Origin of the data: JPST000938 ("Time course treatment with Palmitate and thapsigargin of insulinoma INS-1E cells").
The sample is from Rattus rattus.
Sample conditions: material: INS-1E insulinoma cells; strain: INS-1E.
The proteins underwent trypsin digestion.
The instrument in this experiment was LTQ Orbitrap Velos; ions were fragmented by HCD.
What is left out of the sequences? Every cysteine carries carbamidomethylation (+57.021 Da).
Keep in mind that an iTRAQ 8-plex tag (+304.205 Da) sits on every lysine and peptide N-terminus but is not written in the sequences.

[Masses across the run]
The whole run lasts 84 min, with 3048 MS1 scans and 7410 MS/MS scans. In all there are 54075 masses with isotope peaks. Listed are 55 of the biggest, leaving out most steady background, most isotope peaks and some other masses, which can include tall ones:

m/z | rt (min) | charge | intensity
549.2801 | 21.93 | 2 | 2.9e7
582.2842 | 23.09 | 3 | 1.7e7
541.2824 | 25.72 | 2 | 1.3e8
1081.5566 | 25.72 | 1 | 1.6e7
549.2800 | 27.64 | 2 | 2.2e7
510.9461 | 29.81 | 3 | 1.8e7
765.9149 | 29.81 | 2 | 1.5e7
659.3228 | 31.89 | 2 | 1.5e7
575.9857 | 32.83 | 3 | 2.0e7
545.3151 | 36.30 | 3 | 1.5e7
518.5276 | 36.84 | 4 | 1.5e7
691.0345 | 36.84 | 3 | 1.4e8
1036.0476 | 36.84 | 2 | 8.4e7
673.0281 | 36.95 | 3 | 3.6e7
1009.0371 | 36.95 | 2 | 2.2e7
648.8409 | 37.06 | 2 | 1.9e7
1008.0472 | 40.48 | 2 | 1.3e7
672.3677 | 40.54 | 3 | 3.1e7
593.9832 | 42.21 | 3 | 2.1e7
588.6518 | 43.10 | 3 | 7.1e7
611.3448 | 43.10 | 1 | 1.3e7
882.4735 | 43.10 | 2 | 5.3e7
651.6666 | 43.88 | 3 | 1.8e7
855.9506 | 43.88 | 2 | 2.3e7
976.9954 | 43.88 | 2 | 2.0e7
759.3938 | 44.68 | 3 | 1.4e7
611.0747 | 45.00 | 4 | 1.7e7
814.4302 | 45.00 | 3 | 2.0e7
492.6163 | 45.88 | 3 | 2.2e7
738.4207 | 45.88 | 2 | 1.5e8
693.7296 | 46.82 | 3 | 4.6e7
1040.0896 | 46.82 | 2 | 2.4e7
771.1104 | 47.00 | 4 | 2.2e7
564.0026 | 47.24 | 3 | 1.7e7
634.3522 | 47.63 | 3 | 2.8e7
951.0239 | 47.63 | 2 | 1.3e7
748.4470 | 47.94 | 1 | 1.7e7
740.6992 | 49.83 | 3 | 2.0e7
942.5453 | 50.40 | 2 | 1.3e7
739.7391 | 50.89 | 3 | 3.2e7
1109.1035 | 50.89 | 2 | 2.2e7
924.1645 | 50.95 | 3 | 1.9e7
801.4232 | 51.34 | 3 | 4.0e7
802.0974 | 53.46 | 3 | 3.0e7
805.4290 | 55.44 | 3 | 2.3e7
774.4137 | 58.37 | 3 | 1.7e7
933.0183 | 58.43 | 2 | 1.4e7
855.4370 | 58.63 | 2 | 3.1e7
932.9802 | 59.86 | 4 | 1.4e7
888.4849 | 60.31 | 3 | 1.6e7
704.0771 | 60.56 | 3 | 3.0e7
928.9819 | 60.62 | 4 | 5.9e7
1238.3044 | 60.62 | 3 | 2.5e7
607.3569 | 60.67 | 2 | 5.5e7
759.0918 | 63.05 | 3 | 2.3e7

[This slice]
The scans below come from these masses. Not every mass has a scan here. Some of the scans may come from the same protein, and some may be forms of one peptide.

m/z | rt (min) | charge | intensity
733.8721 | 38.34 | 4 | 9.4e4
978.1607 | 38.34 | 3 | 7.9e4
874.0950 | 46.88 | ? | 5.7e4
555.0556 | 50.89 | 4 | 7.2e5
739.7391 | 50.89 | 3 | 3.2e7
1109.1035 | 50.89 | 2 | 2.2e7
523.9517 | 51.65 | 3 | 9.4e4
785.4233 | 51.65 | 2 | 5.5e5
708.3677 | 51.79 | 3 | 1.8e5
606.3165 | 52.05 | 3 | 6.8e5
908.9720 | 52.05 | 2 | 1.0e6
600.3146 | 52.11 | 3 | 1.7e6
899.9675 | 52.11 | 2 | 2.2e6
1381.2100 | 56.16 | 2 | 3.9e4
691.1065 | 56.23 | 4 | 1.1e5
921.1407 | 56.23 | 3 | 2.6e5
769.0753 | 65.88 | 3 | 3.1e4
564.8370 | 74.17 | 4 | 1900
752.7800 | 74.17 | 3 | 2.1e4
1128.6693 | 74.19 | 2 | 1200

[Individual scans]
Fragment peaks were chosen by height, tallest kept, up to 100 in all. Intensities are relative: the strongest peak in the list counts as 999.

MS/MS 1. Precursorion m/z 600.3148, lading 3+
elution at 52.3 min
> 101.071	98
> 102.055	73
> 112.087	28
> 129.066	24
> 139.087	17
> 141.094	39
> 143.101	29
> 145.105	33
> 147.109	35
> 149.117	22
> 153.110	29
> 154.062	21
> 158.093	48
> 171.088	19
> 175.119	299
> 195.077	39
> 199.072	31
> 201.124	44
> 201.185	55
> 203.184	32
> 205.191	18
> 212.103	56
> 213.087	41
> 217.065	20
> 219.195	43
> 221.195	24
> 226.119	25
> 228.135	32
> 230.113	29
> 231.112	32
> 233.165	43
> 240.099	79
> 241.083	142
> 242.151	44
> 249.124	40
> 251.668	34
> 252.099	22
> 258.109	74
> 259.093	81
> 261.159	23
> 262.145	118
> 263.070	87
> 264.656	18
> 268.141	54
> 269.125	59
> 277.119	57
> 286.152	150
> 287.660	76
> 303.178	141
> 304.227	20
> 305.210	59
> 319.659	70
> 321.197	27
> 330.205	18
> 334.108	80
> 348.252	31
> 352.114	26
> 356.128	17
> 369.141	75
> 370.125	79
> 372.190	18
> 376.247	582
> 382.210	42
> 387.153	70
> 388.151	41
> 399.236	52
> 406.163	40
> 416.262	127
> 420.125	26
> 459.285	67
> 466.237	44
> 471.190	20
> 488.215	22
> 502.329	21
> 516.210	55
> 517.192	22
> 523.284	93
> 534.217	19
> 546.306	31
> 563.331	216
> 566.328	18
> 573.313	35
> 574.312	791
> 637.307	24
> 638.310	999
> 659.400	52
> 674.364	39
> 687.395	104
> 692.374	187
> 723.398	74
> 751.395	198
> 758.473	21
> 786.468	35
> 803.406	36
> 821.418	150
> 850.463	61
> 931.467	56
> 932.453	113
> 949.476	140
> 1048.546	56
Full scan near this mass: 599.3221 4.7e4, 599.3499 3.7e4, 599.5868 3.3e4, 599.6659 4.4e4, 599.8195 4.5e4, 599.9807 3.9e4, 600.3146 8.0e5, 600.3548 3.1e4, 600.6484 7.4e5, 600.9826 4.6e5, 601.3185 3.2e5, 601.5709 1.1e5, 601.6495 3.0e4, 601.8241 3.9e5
Best match: AM[+15.9949]DLVQEEFLQR
Confidence in the match: 99%
Ions assigned:
- y1, 175.12
- y2, 303.18
- y3, 416.26
- y4, 563.33
- y5, 692.37
- y6, 821.42
- y7, 949.48
- y8, 1048.55
- b1, 376.25
- b2, 523.28
- b3, 638.31
- b4, 751.40
- b5, 850.46
- y1-NH3, 158.09
- y2-NH3, 286.15
- y3-NH3, 399.24
- y4-NH3, 546.31
- y5-H2O, 674.36
- y6-H2O, 803.41
- y7-H2O, 931.47
- y7-NH3, 932.45
- y7-H2O++, 466.24
- b2-CH4SO, 459.29
- b3-CH4SO, 574.31
- b4-CH4SO, 687.40
- b5-CH4SO, 786.47
- a1, 348.25
- a4, 723.40
- internal VQ, 228.14
- internal QE-CO, 230.11
- internal FL-CO, 233.17
- internal QE-H2O, 240.10
- internal EE-H2O, 241.08
- internal LQ, 242.15
- internal EF-CO, 249.12
- internal QE, 258.11
- internal EE, 259.09
- internal FL, 261.16
- internal M[+15.9949]D, 263.07
- internal EF, 277.12
- internal QEE-H2O, 369.14
- internal QEE, 387.15
- internal EEF-H2O, 388.15
- internal EEF, 406.16
- internal QEEF, 534.22
- imm. Q, 101.07
- imm. E, 102.06
- imm. R-NH3, 112.09
- tag ion, 305.21

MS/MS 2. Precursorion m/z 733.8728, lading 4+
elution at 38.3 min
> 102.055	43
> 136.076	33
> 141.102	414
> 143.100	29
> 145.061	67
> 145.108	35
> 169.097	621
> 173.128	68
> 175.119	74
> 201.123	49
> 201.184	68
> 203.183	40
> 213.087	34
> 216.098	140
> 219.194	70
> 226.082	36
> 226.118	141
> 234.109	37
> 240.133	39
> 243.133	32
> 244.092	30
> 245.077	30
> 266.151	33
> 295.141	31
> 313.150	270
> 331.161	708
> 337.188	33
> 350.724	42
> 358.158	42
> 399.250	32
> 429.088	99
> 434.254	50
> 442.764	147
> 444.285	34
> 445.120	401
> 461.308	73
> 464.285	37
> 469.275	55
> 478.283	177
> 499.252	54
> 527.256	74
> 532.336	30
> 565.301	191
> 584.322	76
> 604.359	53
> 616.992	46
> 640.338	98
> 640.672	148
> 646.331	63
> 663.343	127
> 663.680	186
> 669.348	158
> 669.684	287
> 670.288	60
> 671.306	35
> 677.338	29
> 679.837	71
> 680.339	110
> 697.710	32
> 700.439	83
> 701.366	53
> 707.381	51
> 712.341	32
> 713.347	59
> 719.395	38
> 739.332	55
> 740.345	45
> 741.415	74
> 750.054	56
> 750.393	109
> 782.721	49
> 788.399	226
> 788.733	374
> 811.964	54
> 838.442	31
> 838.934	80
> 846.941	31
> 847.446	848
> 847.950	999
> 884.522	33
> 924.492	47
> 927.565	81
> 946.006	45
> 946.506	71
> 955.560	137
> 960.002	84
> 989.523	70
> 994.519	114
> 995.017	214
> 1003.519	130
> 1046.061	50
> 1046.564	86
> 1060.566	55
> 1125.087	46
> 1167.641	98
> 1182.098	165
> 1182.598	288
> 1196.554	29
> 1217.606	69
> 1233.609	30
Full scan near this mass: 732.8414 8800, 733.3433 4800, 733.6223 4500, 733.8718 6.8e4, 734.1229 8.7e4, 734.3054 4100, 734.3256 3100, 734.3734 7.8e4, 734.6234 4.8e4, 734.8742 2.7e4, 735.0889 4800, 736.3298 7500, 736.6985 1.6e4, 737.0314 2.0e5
Best match: RPAAPSAPDSARPDPGASLEDAPAPAGS
Confidence in the match: 99%
Ions assigned:
- y3, 234.11
- y4, 331.16
- y6, 499.25
- b1, 461.31
- b4, 700.44
- b4++, 350.72
- b5++, 399.25
- b6, 884.52
- b6++, 442.76
- b7, 955.56
- b7++, 478.28
- b9, 1167.64
- b9++, 584.32
- b12++, 741.42
- b14++, 847.45
- b14+++, 565.30
- b16++, 924.49
- b17++, 960.00
- b17+++, 640.34
- b18++, 1003.52
- b18+++, 669.35
- b20+++, 750.05
- b21++, 1182.10
- b21+++, 788.40
- b22++, 1217.61
- y2-H2O, 145.06
- y3-H2O, 216.10
- y4-H2O, 313.15
- b6-NH3++, 434.25
- b7-H2O++, 469.28
- b14-H2O++, 838.44
- b14-NH3++, 838.93
- b18-H2O++, 994.52
- b18-NH3++, 995.02
- a7, 927.57
- internal PA-CO, 141.10
- internal PA, 169.10
- internal SL-CO, 173.13
- internal SL, 201.12
- internal PD, 213.09
- internal PGA, 226.12
- internal PAA, 240.13
- internal LE, 243.13
- internal ED, 245.08
- internal PAP, 266.15
- internal PAAP, 337.19
- internal LED, 358.16
- internal PDSAR, 527.26
- imm. E, 102.06
- b17+++ isotope, 640.67
- b18+++ isotope, 669.68
- b20+++ isotope, 750.39
- b21+++ isotope, 788.73
- b14++ isotope, 847.95
- b21++ isotope, 1182.60

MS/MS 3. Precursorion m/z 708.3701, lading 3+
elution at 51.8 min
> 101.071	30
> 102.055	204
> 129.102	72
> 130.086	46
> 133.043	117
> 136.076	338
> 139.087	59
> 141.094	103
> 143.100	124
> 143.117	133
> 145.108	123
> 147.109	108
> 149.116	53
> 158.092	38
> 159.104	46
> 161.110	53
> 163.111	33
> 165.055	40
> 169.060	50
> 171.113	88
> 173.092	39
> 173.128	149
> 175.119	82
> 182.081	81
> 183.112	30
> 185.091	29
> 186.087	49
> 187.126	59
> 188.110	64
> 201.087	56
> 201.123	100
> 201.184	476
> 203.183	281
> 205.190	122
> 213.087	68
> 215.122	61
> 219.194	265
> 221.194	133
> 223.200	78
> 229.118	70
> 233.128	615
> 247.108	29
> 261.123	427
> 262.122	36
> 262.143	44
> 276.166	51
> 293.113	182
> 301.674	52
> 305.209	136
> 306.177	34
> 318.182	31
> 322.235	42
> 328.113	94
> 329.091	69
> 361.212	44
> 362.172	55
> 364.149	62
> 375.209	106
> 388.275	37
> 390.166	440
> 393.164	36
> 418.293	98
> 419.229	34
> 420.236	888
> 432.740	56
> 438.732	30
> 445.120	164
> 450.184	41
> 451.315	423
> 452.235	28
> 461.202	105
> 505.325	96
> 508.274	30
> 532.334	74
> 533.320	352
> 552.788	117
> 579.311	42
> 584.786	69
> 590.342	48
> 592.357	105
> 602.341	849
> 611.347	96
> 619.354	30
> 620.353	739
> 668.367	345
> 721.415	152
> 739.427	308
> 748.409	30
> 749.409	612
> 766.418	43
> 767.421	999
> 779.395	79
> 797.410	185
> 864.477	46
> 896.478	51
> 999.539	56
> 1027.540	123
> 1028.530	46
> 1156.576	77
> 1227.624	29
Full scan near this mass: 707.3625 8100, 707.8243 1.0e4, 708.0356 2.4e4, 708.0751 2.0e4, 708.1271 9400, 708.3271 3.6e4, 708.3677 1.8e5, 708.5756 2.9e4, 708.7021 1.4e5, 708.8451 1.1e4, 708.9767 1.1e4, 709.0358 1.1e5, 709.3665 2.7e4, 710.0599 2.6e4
Best match: DLSFPYEAVEGCK
Confidence in the match: 99%
Ions assigned:
- y1, 451.32
- y2, 611.35
- y2++, 306.18
- y3, 668.37
- y4, 797.41
- y5, 896.48
- b1, 420.24
- b2, 533.32
- b3, 620.35
- b4, 767.42
- b5, 864.48
- b6, 1027.54
- b7, 1156.58
- b8, 1227.62
- y4-H2O, 779.40
- b3-H2O, 602.34
- b4-H2O, 749.41
- a2, 505.33
- a3, 592.36
- a4, 739.43
- a6, 999.54
- internal AV-CO, 143.12
- internal AV, 171.11
- internal EA-CO, 173.09
- internal LS-CO, 173.13
- internal LS-H2O, 183.11
- internal EA, 201.09
- internal LS, 201.12
- internal VE, 229.12
- internal PY-CO, 233.13
- internal PY, 261.12
- internal YE, 293.11
- internal YEA, 364.15
- internal PYE, 390.17
- internal PYEA, 461.20
- imm. E, 102.06
- imm. C(cam), 133.04
- imm. Y, 136.08
- tag ion, 305.21
- internal PY isotope, 262.12
- b6 isotope, 1028.53

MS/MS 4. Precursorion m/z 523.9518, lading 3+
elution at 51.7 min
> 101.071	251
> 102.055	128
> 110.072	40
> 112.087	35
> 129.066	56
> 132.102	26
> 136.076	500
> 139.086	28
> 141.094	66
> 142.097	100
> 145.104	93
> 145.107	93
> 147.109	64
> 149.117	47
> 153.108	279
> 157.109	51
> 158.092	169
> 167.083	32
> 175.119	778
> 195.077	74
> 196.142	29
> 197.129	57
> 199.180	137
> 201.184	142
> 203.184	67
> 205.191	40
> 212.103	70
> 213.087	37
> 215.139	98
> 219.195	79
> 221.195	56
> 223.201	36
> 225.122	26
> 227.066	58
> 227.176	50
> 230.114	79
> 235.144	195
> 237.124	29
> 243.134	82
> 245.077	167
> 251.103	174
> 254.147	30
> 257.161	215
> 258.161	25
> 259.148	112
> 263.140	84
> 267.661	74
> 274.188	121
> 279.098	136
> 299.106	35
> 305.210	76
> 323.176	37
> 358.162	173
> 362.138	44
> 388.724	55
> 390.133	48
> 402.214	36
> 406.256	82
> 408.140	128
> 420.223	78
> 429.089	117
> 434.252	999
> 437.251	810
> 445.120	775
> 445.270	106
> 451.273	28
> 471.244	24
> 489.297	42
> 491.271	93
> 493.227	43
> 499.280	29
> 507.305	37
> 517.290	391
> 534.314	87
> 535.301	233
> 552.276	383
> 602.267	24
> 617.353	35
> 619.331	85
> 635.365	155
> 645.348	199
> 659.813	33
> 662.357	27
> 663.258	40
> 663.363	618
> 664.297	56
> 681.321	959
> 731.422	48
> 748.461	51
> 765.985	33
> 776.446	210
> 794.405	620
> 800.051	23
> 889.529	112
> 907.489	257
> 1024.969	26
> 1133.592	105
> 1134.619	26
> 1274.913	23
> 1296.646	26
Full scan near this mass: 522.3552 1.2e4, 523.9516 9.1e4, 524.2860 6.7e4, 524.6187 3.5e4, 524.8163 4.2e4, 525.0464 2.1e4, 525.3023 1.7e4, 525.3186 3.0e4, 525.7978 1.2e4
Best match: ETQLLEDYVR
Confidence in the match: 99%
Ions assigned:
- y1, 175.12
- y2, 274.19
- y3, 437.25
- y4, 552.28
- y5, 681.32
- y6, 794.41
- y7, 907.49
- b1, 434.25
- b2, 535.30
- b3, 663.36
- b4, 776.45
- b5, 889.53
- b7, 1133.59
- y1-H2O, 157.11
- y1-NH3, 158.09
- y2-NH3, 257.16
- y3-NH3, 420.22
- y5-NH3, 664.30
- b2-H2O, 517.29
- b3-H2O, 645.35
- a1, 406.26
- a2, 507.31
- a3, 635.37
- a4, 748.46
- internal LL-CO, 199.18
- internal TQ-H2O, 212.10
- internal LE-CO, 215.14
- internal LE-H2O, 225.12
- internal ED-H2O, 227.07
- internal LL, 227.18
- internal TQ, 230.11
- internal YV-CO, 235.14
- internal LE, 243.13
- internal ED, 245.08
- internal DY-CO, 251.10
- internal YV, 263.14
- internal DY, 279.10
- internal LED, 358.16
- internal EDY-H2O, 390.13
- internal EDY, 408.14
- internal LLED, 471.24
- imm. Q, 101.07
- imm. E, 102.06
- imm. R-NH3, 112.09
- imm. Y, 136.08
- tag ion, 305.21
- y2-NH3 isotope, 258.16

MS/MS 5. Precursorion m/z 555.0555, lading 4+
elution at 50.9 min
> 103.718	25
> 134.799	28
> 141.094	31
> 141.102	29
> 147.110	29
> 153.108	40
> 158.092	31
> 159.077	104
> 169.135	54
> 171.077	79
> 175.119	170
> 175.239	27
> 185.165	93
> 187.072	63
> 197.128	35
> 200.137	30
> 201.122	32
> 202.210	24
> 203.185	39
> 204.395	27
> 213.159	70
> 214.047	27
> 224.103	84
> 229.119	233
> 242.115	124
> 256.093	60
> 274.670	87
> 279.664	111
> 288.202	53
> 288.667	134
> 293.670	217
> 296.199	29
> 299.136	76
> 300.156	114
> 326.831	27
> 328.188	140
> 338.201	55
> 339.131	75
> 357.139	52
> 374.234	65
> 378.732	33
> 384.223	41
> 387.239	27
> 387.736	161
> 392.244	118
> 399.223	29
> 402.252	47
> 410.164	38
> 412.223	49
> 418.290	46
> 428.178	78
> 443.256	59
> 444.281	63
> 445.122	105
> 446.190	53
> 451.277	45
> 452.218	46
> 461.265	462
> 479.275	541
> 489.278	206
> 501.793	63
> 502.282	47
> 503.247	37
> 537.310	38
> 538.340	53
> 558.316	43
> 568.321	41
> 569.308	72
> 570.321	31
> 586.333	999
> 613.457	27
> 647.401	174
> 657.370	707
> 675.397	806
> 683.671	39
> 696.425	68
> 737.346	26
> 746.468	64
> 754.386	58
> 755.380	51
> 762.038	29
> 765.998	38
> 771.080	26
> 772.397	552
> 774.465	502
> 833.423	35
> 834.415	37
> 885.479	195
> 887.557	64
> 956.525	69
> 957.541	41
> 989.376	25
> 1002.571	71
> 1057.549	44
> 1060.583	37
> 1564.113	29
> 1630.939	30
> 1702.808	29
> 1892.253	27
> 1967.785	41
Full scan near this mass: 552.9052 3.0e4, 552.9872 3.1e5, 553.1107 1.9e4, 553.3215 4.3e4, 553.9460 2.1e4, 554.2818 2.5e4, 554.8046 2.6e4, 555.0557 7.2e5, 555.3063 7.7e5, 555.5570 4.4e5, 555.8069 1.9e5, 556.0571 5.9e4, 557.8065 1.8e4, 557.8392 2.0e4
Best match: SSPVVIDASTAIDAPSNLR
Confidence in the match: 99%
Ions assigned:
- y1, 175.12
- y2, 288.20
- y3, 402.25
- y4, 489.28
- y5, 586.33
- y5++, 293.67
- y6, 657.37
- y7, 772.40
- y8, 885.48
- y9, 956.53
- y10, 1057.55
- b1, 392.24
- b2, 479.28
- b4, 675.40
- b5, 774.47
- b6, 887.56
- b7, 1002.57
- y1-NH3, 158.09
- y5-H2O, 568.32
- y5-NH3, 569.31
- y7-H2O, 754.39
- y7-NH3, 755.38
- b2-H2O, 461.27
- b3-H2O, 558.32
- a2, 451.28
- a4, 647.40
- a5, 746.47
- internal AS, 159.08
- internal PV-CO, 169.14
- internal VI-CO, 185.17
- internal DA, 187.07
- internal PV, 197.13
- internal ID-CO, 201.12
- internal VI, 213.16
- internal ID, 229.12
- internal PVV, 296.20
- internal PSN, 299.14
- internal IDA, 300.16
- internal VID, 328.19
- internal VIDA, 399.22
- internal PSNL, 412.22
- y5-NH3 isotope, 570.32
- y9 isotope, 957.54

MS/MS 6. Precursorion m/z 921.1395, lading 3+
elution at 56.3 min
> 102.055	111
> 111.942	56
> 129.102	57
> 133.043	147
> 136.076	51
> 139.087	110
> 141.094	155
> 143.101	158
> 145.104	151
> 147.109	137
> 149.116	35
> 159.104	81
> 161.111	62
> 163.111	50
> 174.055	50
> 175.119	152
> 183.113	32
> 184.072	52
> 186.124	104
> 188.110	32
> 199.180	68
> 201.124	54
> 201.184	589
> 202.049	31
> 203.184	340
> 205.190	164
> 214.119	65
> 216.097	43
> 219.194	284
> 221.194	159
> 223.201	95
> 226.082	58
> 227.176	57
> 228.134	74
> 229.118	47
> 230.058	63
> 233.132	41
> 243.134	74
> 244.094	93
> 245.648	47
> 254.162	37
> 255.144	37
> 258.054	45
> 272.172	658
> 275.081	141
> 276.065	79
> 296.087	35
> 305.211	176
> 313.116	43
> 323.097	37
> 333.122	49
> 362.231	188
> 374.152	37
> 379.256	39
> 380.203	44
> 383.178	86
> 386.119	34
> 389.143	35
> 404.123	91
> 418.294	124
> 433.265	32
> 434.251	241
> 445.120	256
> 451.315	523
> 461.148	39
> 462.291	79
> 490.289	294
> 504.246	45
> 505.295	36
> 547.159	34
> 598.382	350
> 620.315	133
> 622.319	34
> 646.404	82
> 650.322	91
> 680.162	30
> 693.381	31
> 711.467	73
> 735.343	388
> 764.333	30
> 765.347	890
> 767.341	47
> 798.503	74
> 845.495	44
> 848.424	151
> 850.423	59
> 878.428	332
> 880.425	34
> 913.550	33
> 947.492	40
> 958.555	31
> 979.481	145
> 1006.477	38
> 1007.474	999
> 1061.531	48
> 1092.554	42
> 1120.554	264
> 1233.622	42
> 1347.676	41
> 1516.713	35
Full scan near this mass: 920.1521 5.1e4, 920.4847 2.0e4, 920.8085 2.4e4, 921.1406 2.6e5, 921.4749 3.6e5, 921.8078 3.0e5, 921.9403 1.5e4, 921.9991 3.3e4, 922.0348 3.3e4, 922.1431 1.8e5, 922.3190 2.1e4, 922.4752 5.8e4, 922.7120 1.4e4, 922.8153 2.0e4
Best match: GQCDLELINVCNENSLFK
Confidence in the match: 99%
Ions assigned:
- y1, 451.32
- y2, 598.38
- y3, 711.47
- y4, 798.50
- b1, 362.23
- b2, 490.29
- b3, 650.32
- b4, 765.35
- b5, 878.43
- b6, 1007.47
- b7, 1120.55
- b8, 1233.62
- b9, 1347.68
- a2, 462.29
- a3, 622.32
- a5, 850.42
- a6, 979.48
- a7, 1092.55
- internal NVC, 374.15
- internal CDL, 389.14
- internal QCD, 404.12
- imm. E, 102.06
- imm. C(cam), 133.04
- tag ion, 305.21

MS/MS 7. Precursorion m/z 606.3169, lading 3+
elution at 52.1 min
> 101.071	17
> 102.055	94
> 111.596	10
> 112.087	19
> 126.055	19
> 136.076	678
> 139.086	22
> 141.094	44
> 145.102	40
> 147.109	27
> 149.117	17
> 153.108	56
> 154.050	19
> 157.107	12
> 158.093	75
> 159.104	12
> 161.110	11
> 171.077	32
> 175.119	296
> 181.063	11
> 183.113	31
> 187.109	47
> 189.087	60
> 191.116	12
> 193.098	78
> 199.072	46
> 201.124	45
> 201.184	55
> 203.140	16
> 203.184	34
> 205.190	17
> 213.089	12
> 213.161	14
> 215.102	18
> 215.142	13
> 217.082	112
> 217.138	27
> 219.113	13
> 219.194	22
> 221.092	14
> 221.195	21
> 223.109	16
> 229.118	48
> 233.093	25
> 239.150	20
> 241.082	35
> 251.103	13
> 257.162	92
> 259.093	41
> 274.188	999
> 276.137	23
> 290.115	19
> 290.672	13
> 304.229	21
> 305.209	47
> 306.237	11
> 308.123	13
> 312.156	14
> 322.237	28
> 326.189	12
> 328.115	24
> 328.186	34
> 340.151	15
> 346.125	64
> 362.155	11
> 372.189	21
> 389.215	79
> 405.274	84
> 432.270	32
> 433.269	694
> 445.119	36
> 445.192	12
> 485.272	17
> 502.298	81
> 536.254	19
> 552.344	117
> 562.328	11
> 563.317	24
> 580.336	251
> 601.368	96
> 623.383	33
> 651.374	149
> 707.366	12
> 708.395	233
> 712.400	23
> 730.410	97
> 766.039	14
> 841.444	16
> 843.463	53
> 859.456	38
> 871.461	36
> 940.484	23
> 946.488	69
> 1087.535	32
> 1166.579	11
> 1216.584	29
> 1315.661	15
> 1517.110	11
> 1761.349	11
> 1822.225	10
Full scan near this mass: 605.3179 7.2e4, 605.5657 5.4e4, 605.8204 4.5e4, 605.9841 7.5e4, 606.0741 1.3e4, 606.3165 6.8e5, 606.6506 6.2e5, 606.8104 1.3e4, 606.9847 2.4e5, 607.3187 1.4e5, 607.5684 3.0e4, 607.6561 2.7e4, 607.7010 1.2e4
Best match: QFAGYSEEVLDVR
Confidence in the match: 99%
Ions assigned:
- y1, 175.12
- y2, 274.19
- y3, 389.22
- y4, 502.30
- y5, 601.37
- y6, 730.41
- y7, 859.46
- y8, 946.49
- y10, 1166.58
- b1, 433.27
- b2, 580.34
- b3, 651.37
- b4, 708.40
- b5, 871.46
- b7, 1087.54
- b8, 1216.58
- b9, 1315.66
- y1-H2O, 157.11
- y1-NH3, 158.09
- y2-NH3, 257.16
- y3-NH3, 372.19
- y4-NH3, 485.27
- y6-H2O, 712.40
- y7-H2O, 841.44
- b2-H2O, 562.33
- b2-NH3, 563.32
- b6-H2O, 940.48
- a1, 405.27
- a2, 552.34
- a3, 623.38
- a5, 843.46
- internal DV-CO, 187.11
- internal SE-CO, 189.09
- internal FA-CO, 191.12
- internal GY-CO, 193.10
- internal SE-H2O, 199.07
- internal EV-CO, 201.12
- internal VL, 213.16
- internal DV, 215.10
- internal SE, 217.08
- internal FA, 219.11
- internal GY, 221.09
- internal YS-CO, 223.11
- internal EV, 229.12
- internal YS-H2O, 233.09
- internal EE-H2O, 241.08
- internal YS, 251.10
- internal EE, 259.09
- internal FAG, 276.14
- internal GYS-H2O, 290.12
- internal GYS, 308.12
- internal SEE-H2O, 328.12
- internal VLD, 328.19
- internal SEE, 346.13
- internal SEEV, 445.19
- imm. Q, 101.07
- imm. E, 102.06
- imm. R-NH3, 112.09
- imm. Y, 136.08
- tag ion, 305.21

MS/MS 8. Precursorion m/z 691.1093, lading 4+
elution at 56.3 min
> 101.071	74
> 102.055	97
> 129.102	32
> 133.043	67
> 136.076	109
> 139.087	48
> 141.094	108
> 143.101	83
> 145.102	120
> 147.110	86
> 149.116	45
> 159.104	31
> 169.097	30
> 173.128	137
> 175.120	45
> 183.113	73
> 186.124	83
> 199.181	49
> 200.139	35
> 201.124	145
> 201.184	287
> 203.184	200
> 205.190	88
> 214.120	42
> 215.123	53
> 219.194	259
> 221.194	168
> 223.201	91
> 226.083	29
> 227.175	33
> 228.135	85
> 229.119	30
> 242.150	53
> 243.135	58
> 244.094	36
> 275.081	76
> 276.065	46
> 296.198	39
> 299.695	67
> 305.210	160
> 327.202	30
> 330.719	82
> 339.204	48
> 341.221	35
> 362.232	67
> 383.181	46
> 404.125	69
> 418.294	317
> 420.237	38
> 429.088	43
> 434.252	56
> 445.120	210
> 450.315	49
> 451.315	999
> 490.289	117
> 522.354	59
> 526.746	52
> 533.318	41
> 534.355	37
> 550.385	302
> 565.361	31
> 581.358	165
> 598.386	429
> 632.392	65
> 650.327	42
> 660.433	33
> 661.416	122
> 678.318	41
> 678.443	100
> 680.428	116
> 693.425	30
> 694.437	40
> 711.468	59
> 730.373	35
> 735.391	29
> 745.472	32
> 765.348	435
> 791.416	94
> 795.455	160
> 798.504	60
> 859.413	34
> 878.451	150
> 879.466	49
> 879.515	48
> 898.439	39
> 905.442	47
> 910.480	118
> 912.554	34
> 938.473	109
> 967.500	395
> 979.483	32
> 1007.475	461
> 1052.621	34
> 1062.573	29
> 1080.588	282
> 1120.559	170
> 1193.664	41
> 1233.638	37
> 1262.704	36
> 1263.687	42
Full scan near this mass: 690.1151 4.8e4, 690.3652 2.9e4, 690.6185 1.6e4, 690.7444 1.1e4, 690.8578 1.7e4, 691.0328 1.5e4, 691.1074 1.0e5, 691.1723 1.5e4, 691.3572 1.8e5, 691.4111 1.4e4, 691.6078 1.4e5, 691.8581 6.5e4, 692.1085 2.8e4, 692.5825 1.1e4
Same neutral mass as scan 6, in a different charge state and at about the same time. The peaks in common include scan 6's b4, b6, b7, b8, y1, y2, y3 and y4.
Best match: GQCDLELINVCNENSLFK
Confidence in the match: 99%
Ions assigned:
- y1, 451.32
- y2, 598.39
- y2++, 299.70
- y3, 711.47
- y4, 798.50
- y5, 912.55
- b1, 362.23
- b2, 490.29
- b3, 650.33
- b4, 765.35
- b5, 878.45
- b6, 1007.48
- b7, 1120.56
- b8, 1233.64
- y2-NH3, 581.36
- y3-NH3, 694.44
- a6, 979.48
- internal INV, 327.20
- internal LIN, 341.22
- internal QCD, 404.13
- imm. Q, 101.07
- imm. E, 102.06
- imm. C(cam), 133.04
- tag ion, 305.21
- b5 isotope, 879.47

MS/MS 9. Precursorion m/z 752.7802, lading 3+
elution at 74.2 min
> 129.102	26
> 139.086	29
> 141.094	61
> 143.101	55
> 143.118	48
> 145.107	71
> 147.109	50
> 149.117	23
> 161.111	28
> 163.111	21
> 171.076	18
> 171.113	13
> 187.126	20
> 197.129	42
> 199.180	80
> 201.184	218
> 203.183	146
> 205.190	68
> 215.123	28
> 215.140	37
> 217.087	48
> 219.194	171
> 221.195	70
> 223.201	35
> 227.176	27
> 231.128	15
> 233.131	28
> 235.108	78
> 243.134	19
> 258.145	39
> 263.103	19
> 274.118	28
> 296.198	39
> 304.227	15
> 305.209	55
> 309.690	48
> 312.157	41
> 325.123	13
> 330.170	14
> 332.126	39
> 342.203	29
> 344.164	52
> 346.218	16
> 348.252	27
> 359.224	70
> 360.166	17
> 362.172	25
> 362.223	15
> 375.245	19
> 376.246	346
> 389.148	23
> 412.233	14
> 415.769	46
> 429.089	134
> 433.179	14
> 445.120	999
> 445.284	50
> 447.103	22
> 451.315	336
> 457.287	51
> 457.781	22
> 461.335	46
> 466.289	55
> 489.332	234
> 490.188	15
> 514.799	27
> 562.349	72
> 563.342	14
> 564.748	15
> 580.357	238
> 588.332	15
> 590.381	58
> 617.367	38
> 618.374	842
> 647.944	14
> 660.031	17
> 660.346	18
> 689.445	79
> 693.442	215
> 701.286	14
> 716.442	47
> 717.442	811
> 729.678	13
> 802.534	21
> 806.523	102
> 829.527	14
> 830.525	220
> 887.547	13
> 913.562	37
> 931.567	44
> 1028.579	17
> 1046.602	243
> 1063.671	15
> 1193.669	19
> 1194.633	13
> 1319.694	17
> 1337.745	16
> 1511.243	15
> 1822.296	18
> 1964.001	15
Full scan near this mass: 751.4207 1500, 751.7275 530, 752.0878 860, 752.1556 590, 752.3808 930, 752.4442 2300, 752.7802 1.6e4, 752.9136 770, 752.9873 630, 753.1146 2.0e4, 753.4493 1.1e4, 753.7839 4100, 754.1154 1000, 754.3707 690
Best match: ALEVITDFSGIILEK
Confidence in the match: 99%
Ions assigned:
- y1, 451.32
- y2, 580.36
- y3, 693.44
- y4, 806.52
- y7, 1063.67
- b1, 376.25
- b2, 489.33
- b3, 618.37
- b4, 717.44
- b5, 830.53
- b6, 931.57
- b7, 1046.60
- b8, 1193.67
- y2-H2O, 562.35
- y2-NH3, 563.34
- b6-H2O, 913.56
- b7-H2O, 1028.58
- b10-H2O, 1319.69
- a1, 348.25
- a2, 461.34
- a3, 590.38
- a4, 689.45
- a5, 802.53
- internal GI-CO, 143.12
- internal GI, 171.11
- internal IT-H2O, 197.13
- internal II-CO, 199.18
- internal IT, 215.14
- internal II, 227.18
- internal FS, 235.11
- internal LE, 243.13
- internal SGI, 258.15
- internal DF, 263.10
- internal ITD-H2O, 312.16
- internal ITD, 330.17
- internal LEV, 342.20
- tag ion, 305.21

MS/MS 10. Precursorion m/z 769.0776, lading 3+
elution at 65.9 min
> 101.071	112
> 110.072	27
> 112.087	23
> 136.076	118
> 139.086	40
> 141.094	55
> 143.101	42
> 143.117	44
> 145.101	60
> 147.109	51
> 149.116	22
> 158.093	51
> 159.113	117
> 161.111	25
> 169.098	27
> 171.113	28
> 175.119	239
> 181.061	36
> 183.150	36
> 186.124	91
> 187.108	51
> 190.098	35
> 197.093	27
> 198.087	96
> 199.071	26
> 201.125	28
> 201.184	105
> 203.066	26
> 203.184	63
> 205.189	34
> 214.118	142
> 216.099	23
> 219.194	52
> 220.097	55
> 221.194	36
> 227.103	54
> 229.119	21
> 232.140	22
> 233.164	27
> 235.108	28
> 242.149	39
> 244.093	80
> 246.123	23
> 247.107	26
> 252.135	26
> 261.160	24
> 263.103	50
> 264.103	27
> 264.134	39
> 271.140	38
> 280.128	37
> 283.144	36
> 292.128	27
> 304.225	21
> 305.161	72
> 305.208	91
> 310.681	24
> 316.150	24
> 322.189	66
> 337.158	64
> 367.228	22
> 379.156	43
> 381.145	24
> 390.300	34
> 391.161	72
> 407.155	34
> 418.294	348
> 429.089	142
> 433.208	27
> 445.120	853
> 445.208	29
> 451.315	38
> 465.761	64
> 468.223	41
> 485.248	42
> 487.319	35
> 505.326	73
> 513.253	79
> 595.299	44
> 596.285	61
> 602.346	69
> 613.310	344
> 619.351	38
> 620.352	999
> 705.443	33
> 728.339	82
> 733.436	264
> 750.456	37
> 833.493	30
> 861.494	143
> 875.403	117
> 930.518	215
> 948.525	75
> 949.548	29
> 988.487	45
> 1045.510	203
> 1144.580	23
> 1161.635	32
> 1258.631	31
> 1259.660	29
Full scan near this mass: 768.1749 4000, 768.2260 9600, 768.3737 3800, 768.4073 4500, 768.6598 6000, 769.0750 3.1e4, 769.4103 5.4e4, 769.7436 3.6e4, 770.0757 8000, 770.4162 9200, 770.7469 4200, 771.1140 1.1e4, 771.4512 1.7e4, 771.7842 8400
Best match: LSDLQSVNVGLFDQYFR
Confidence in the match: 99%
Ions assigned:
- y1, 175.12
- y2, 322.19
- y3, 485.25
- y4, 613.31
- y5, 728.34
- y6, 875.40
- y7, 988.49
- y8, 1045.51
- y9, 1144.58
- y10, 1258.63
- b1, 418.29
- b2, 505.33
- b3, 620.35
- b4, 733.44
- b5, 861.49
- b6, 948.53
- b8, 1161.64
- y1-NH3, 158.09
- y2-NH3, 305.16
- y3-NH3, 468.22
- y4-H2O, 595.30
- y4-NH3, 596.29
- b2-H2O, 487.32
- b3-H2O, 602.35
- b6-H2O, 930.52
- a1, 390.30
- a4, 705.44
- a5, 833.49
- internal GL-CO, 143.12
- internal SV-CO, 159.11
- internal SV-H2O, 169.10
- internal GL, 171.11
- internal VN-CO, 186.12
- internal SV, 187.11
- internal QS-H2O, 198.09
- internal DL-CO, 201.13
- internal SD, 203.07
- internal VN, 214.12
- internal QS, 216.10
- internal DL, 229.12
- internal LF-CO, 233.16
- internal FD-CO, 235.11
- internal LQ, 242.15
- internal DQ, 244.09
- internal LF, 261.16
- internal FD, 263.10
- internal QY-CO, 264.13
- internal NVG, 271.14
- internal QY, 292.13
- internal SDL, 316.15
- internal FDQ, 391.16
- internal DQY, 407.16
- internal GLFD, 433.21
- imm. Q, 101.07
- imm. R-NH3, 112.09
- imm. Y, 136.08
- tag ion, 305.21

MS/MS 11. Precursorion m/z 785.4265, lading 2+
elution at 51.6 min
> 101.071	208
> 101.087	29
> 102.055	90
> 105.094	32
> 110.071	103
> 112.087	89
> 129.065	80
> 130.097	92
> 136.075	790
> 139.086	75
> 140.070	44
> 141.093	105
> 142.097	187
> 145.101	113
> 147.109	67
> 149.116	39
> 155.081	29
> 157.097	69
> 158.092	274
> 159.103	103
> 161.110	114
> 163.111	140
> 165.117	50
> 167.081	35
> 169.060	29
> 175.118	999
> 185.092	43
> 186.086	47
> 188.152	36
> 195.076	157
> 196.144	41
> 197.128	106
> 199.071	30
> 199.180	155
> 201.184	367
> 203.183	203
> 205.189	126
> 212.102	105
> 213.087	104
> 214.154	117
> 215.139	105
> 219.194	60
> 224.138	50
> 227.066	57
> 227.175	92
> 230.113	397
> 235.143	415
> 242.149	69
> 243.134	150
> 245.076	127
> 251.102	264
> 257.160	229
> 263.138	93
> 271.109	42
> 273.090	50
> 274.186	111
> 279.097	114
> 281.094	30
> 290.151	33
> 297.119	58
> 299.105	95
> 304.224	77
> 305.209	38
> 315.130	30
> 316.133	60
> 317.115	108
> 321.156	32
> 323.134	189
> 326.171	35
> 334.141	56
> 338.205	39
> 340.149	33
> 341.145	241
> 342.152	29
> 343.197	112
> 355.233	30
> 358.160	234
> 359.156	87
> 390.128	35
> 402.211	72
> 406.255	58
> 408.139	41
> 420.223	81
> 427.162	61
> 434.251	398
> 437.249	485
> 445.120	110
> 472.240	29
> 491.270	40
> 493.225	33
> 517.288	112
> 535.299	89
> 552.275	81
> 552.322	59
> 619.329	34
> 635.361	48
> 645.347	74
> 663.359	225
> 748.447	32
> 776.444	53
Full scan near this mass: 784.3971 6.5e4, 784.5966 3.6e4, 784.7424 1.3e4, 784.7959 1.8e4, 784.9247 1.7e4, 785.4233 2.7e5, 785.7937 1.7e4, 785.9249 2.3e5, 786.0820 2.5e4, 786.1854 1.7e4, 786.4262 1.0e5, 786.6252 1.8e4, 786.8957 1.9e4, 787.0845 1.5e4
Same neutral mass as scan 4, in a different charge state and at about the same time. The peaks in common include scan 4's b1, b2, b3, b4, y1, y2, y3 and y4.
Best match: ETQLLEDYVR
Confidence in the match: 99%
Ions assigned:
- y1, 175.12
- y2, 274.19
- y3, 437.25
- y4, 552.28
- b1, 434.25
- b2, 535.30
- b3, 663.36
- b4, 776.44
- y1-NH3, 158.09
- y2-NH3, 257.16
- y3-NH3, 420.22
- b2-H2O, 517.29
- b3-H2O, 645.35
- a1, 406.26
- a3, 635.36
- a4, 748.45
- internal LED-H2O, 340.15
- internal TQL, 343.20
- internal QLL, 355.23
- internal LED, 358.16
- internal EDY-H2O, 390.13
- internal EDY, 408.14
- imm. Q, 101.07
- imm. E, 102.06
- imm. R-NH3, 112.09
- imm. Y, 136.08
- tag ion, 305.21
- internal LED isotope, 359.16

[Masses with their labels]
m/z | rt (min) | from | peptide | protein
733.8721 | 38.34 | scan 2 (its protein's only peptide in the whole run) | RPAAPSAPDSARPDPGASLEDAPAPAGS | Tmem259 (rests on one peptide)
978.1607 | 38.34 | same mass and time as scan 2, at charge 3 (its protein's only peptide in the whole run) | RPAAPSAPDSARPDPGASLEDAPAPAGS | Tmem259 (rests on one peptide)
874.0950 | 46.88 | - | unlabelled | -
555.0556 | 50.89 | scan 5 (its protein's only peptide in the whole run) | SSPVVIDASTAIDAPSNLR | Fn1 (rests on one peptide)
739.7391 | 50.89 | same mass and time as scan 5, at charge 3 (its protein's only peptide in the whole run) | SSPVVIDASTAIDAPSNLR | Fn1 (rests on one peptide)
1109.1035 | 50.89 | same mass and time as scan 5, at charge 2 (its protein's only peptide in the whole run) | SSPVVIDASTAIDAPSNLR | Fn1 (rests on one peptide)
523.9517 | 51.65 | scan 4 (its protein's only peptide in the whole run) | ETQLLEDYVR | Man1b1 (rests on one peptide)
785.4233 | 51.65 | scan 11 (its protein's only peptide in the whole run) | ETQLLEDYVR | Man1b1 (rests on one peptide)
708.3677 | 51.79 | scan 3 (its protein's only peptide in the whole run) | DLSFPYEAVEGCK | Akap1 (rests on one peptide)
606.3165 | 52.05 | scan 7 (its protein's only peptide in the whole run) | QFAGYSEEVLDVR | Tbl3 (rests on one peptide)
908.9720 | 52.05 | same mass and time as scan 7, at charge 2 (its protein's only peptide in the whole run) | QFAGYSEEVLDVR | Tbl3 (rests on one peptide)
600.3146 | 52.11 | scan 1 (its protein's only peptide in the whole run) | AM[+15.9949]DLVQEEFLQR | Myg1 (rests on one peptide)
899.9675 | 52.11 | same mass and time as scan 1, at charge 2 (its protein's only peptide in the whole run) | AM[+15.9949]DLVQEEFLQR | Myg1 (rests on one peptide)
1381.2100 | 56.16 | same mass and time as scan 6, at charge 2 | GQCDLELINVCNENSLFK | Cltc
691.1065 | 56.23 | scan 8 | GQCDLELINVCNENSLFK | Cltc
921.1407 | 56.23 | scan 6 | GQCDLELINVCNENSLFK | Cltc
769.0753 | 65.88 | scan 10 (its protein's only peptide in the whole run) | LSDLQSVNVGLFDQYFR | Nisch (rests on one peptide)
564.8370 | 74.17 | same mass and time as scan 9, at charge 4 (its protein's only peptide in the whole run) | ALEVITDFSGIILEK | Gtf3c3 (rests on one peptide)
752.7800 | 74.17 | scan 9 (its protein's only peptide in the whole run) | ALEVITDFSGIILEK | Gtf3c3 (rests on one peptide)
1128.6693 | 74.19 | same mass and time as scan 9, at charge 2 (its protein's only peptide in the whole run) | ALEVITDFSGIILEK | Gtf3c3 (rests on one peptide)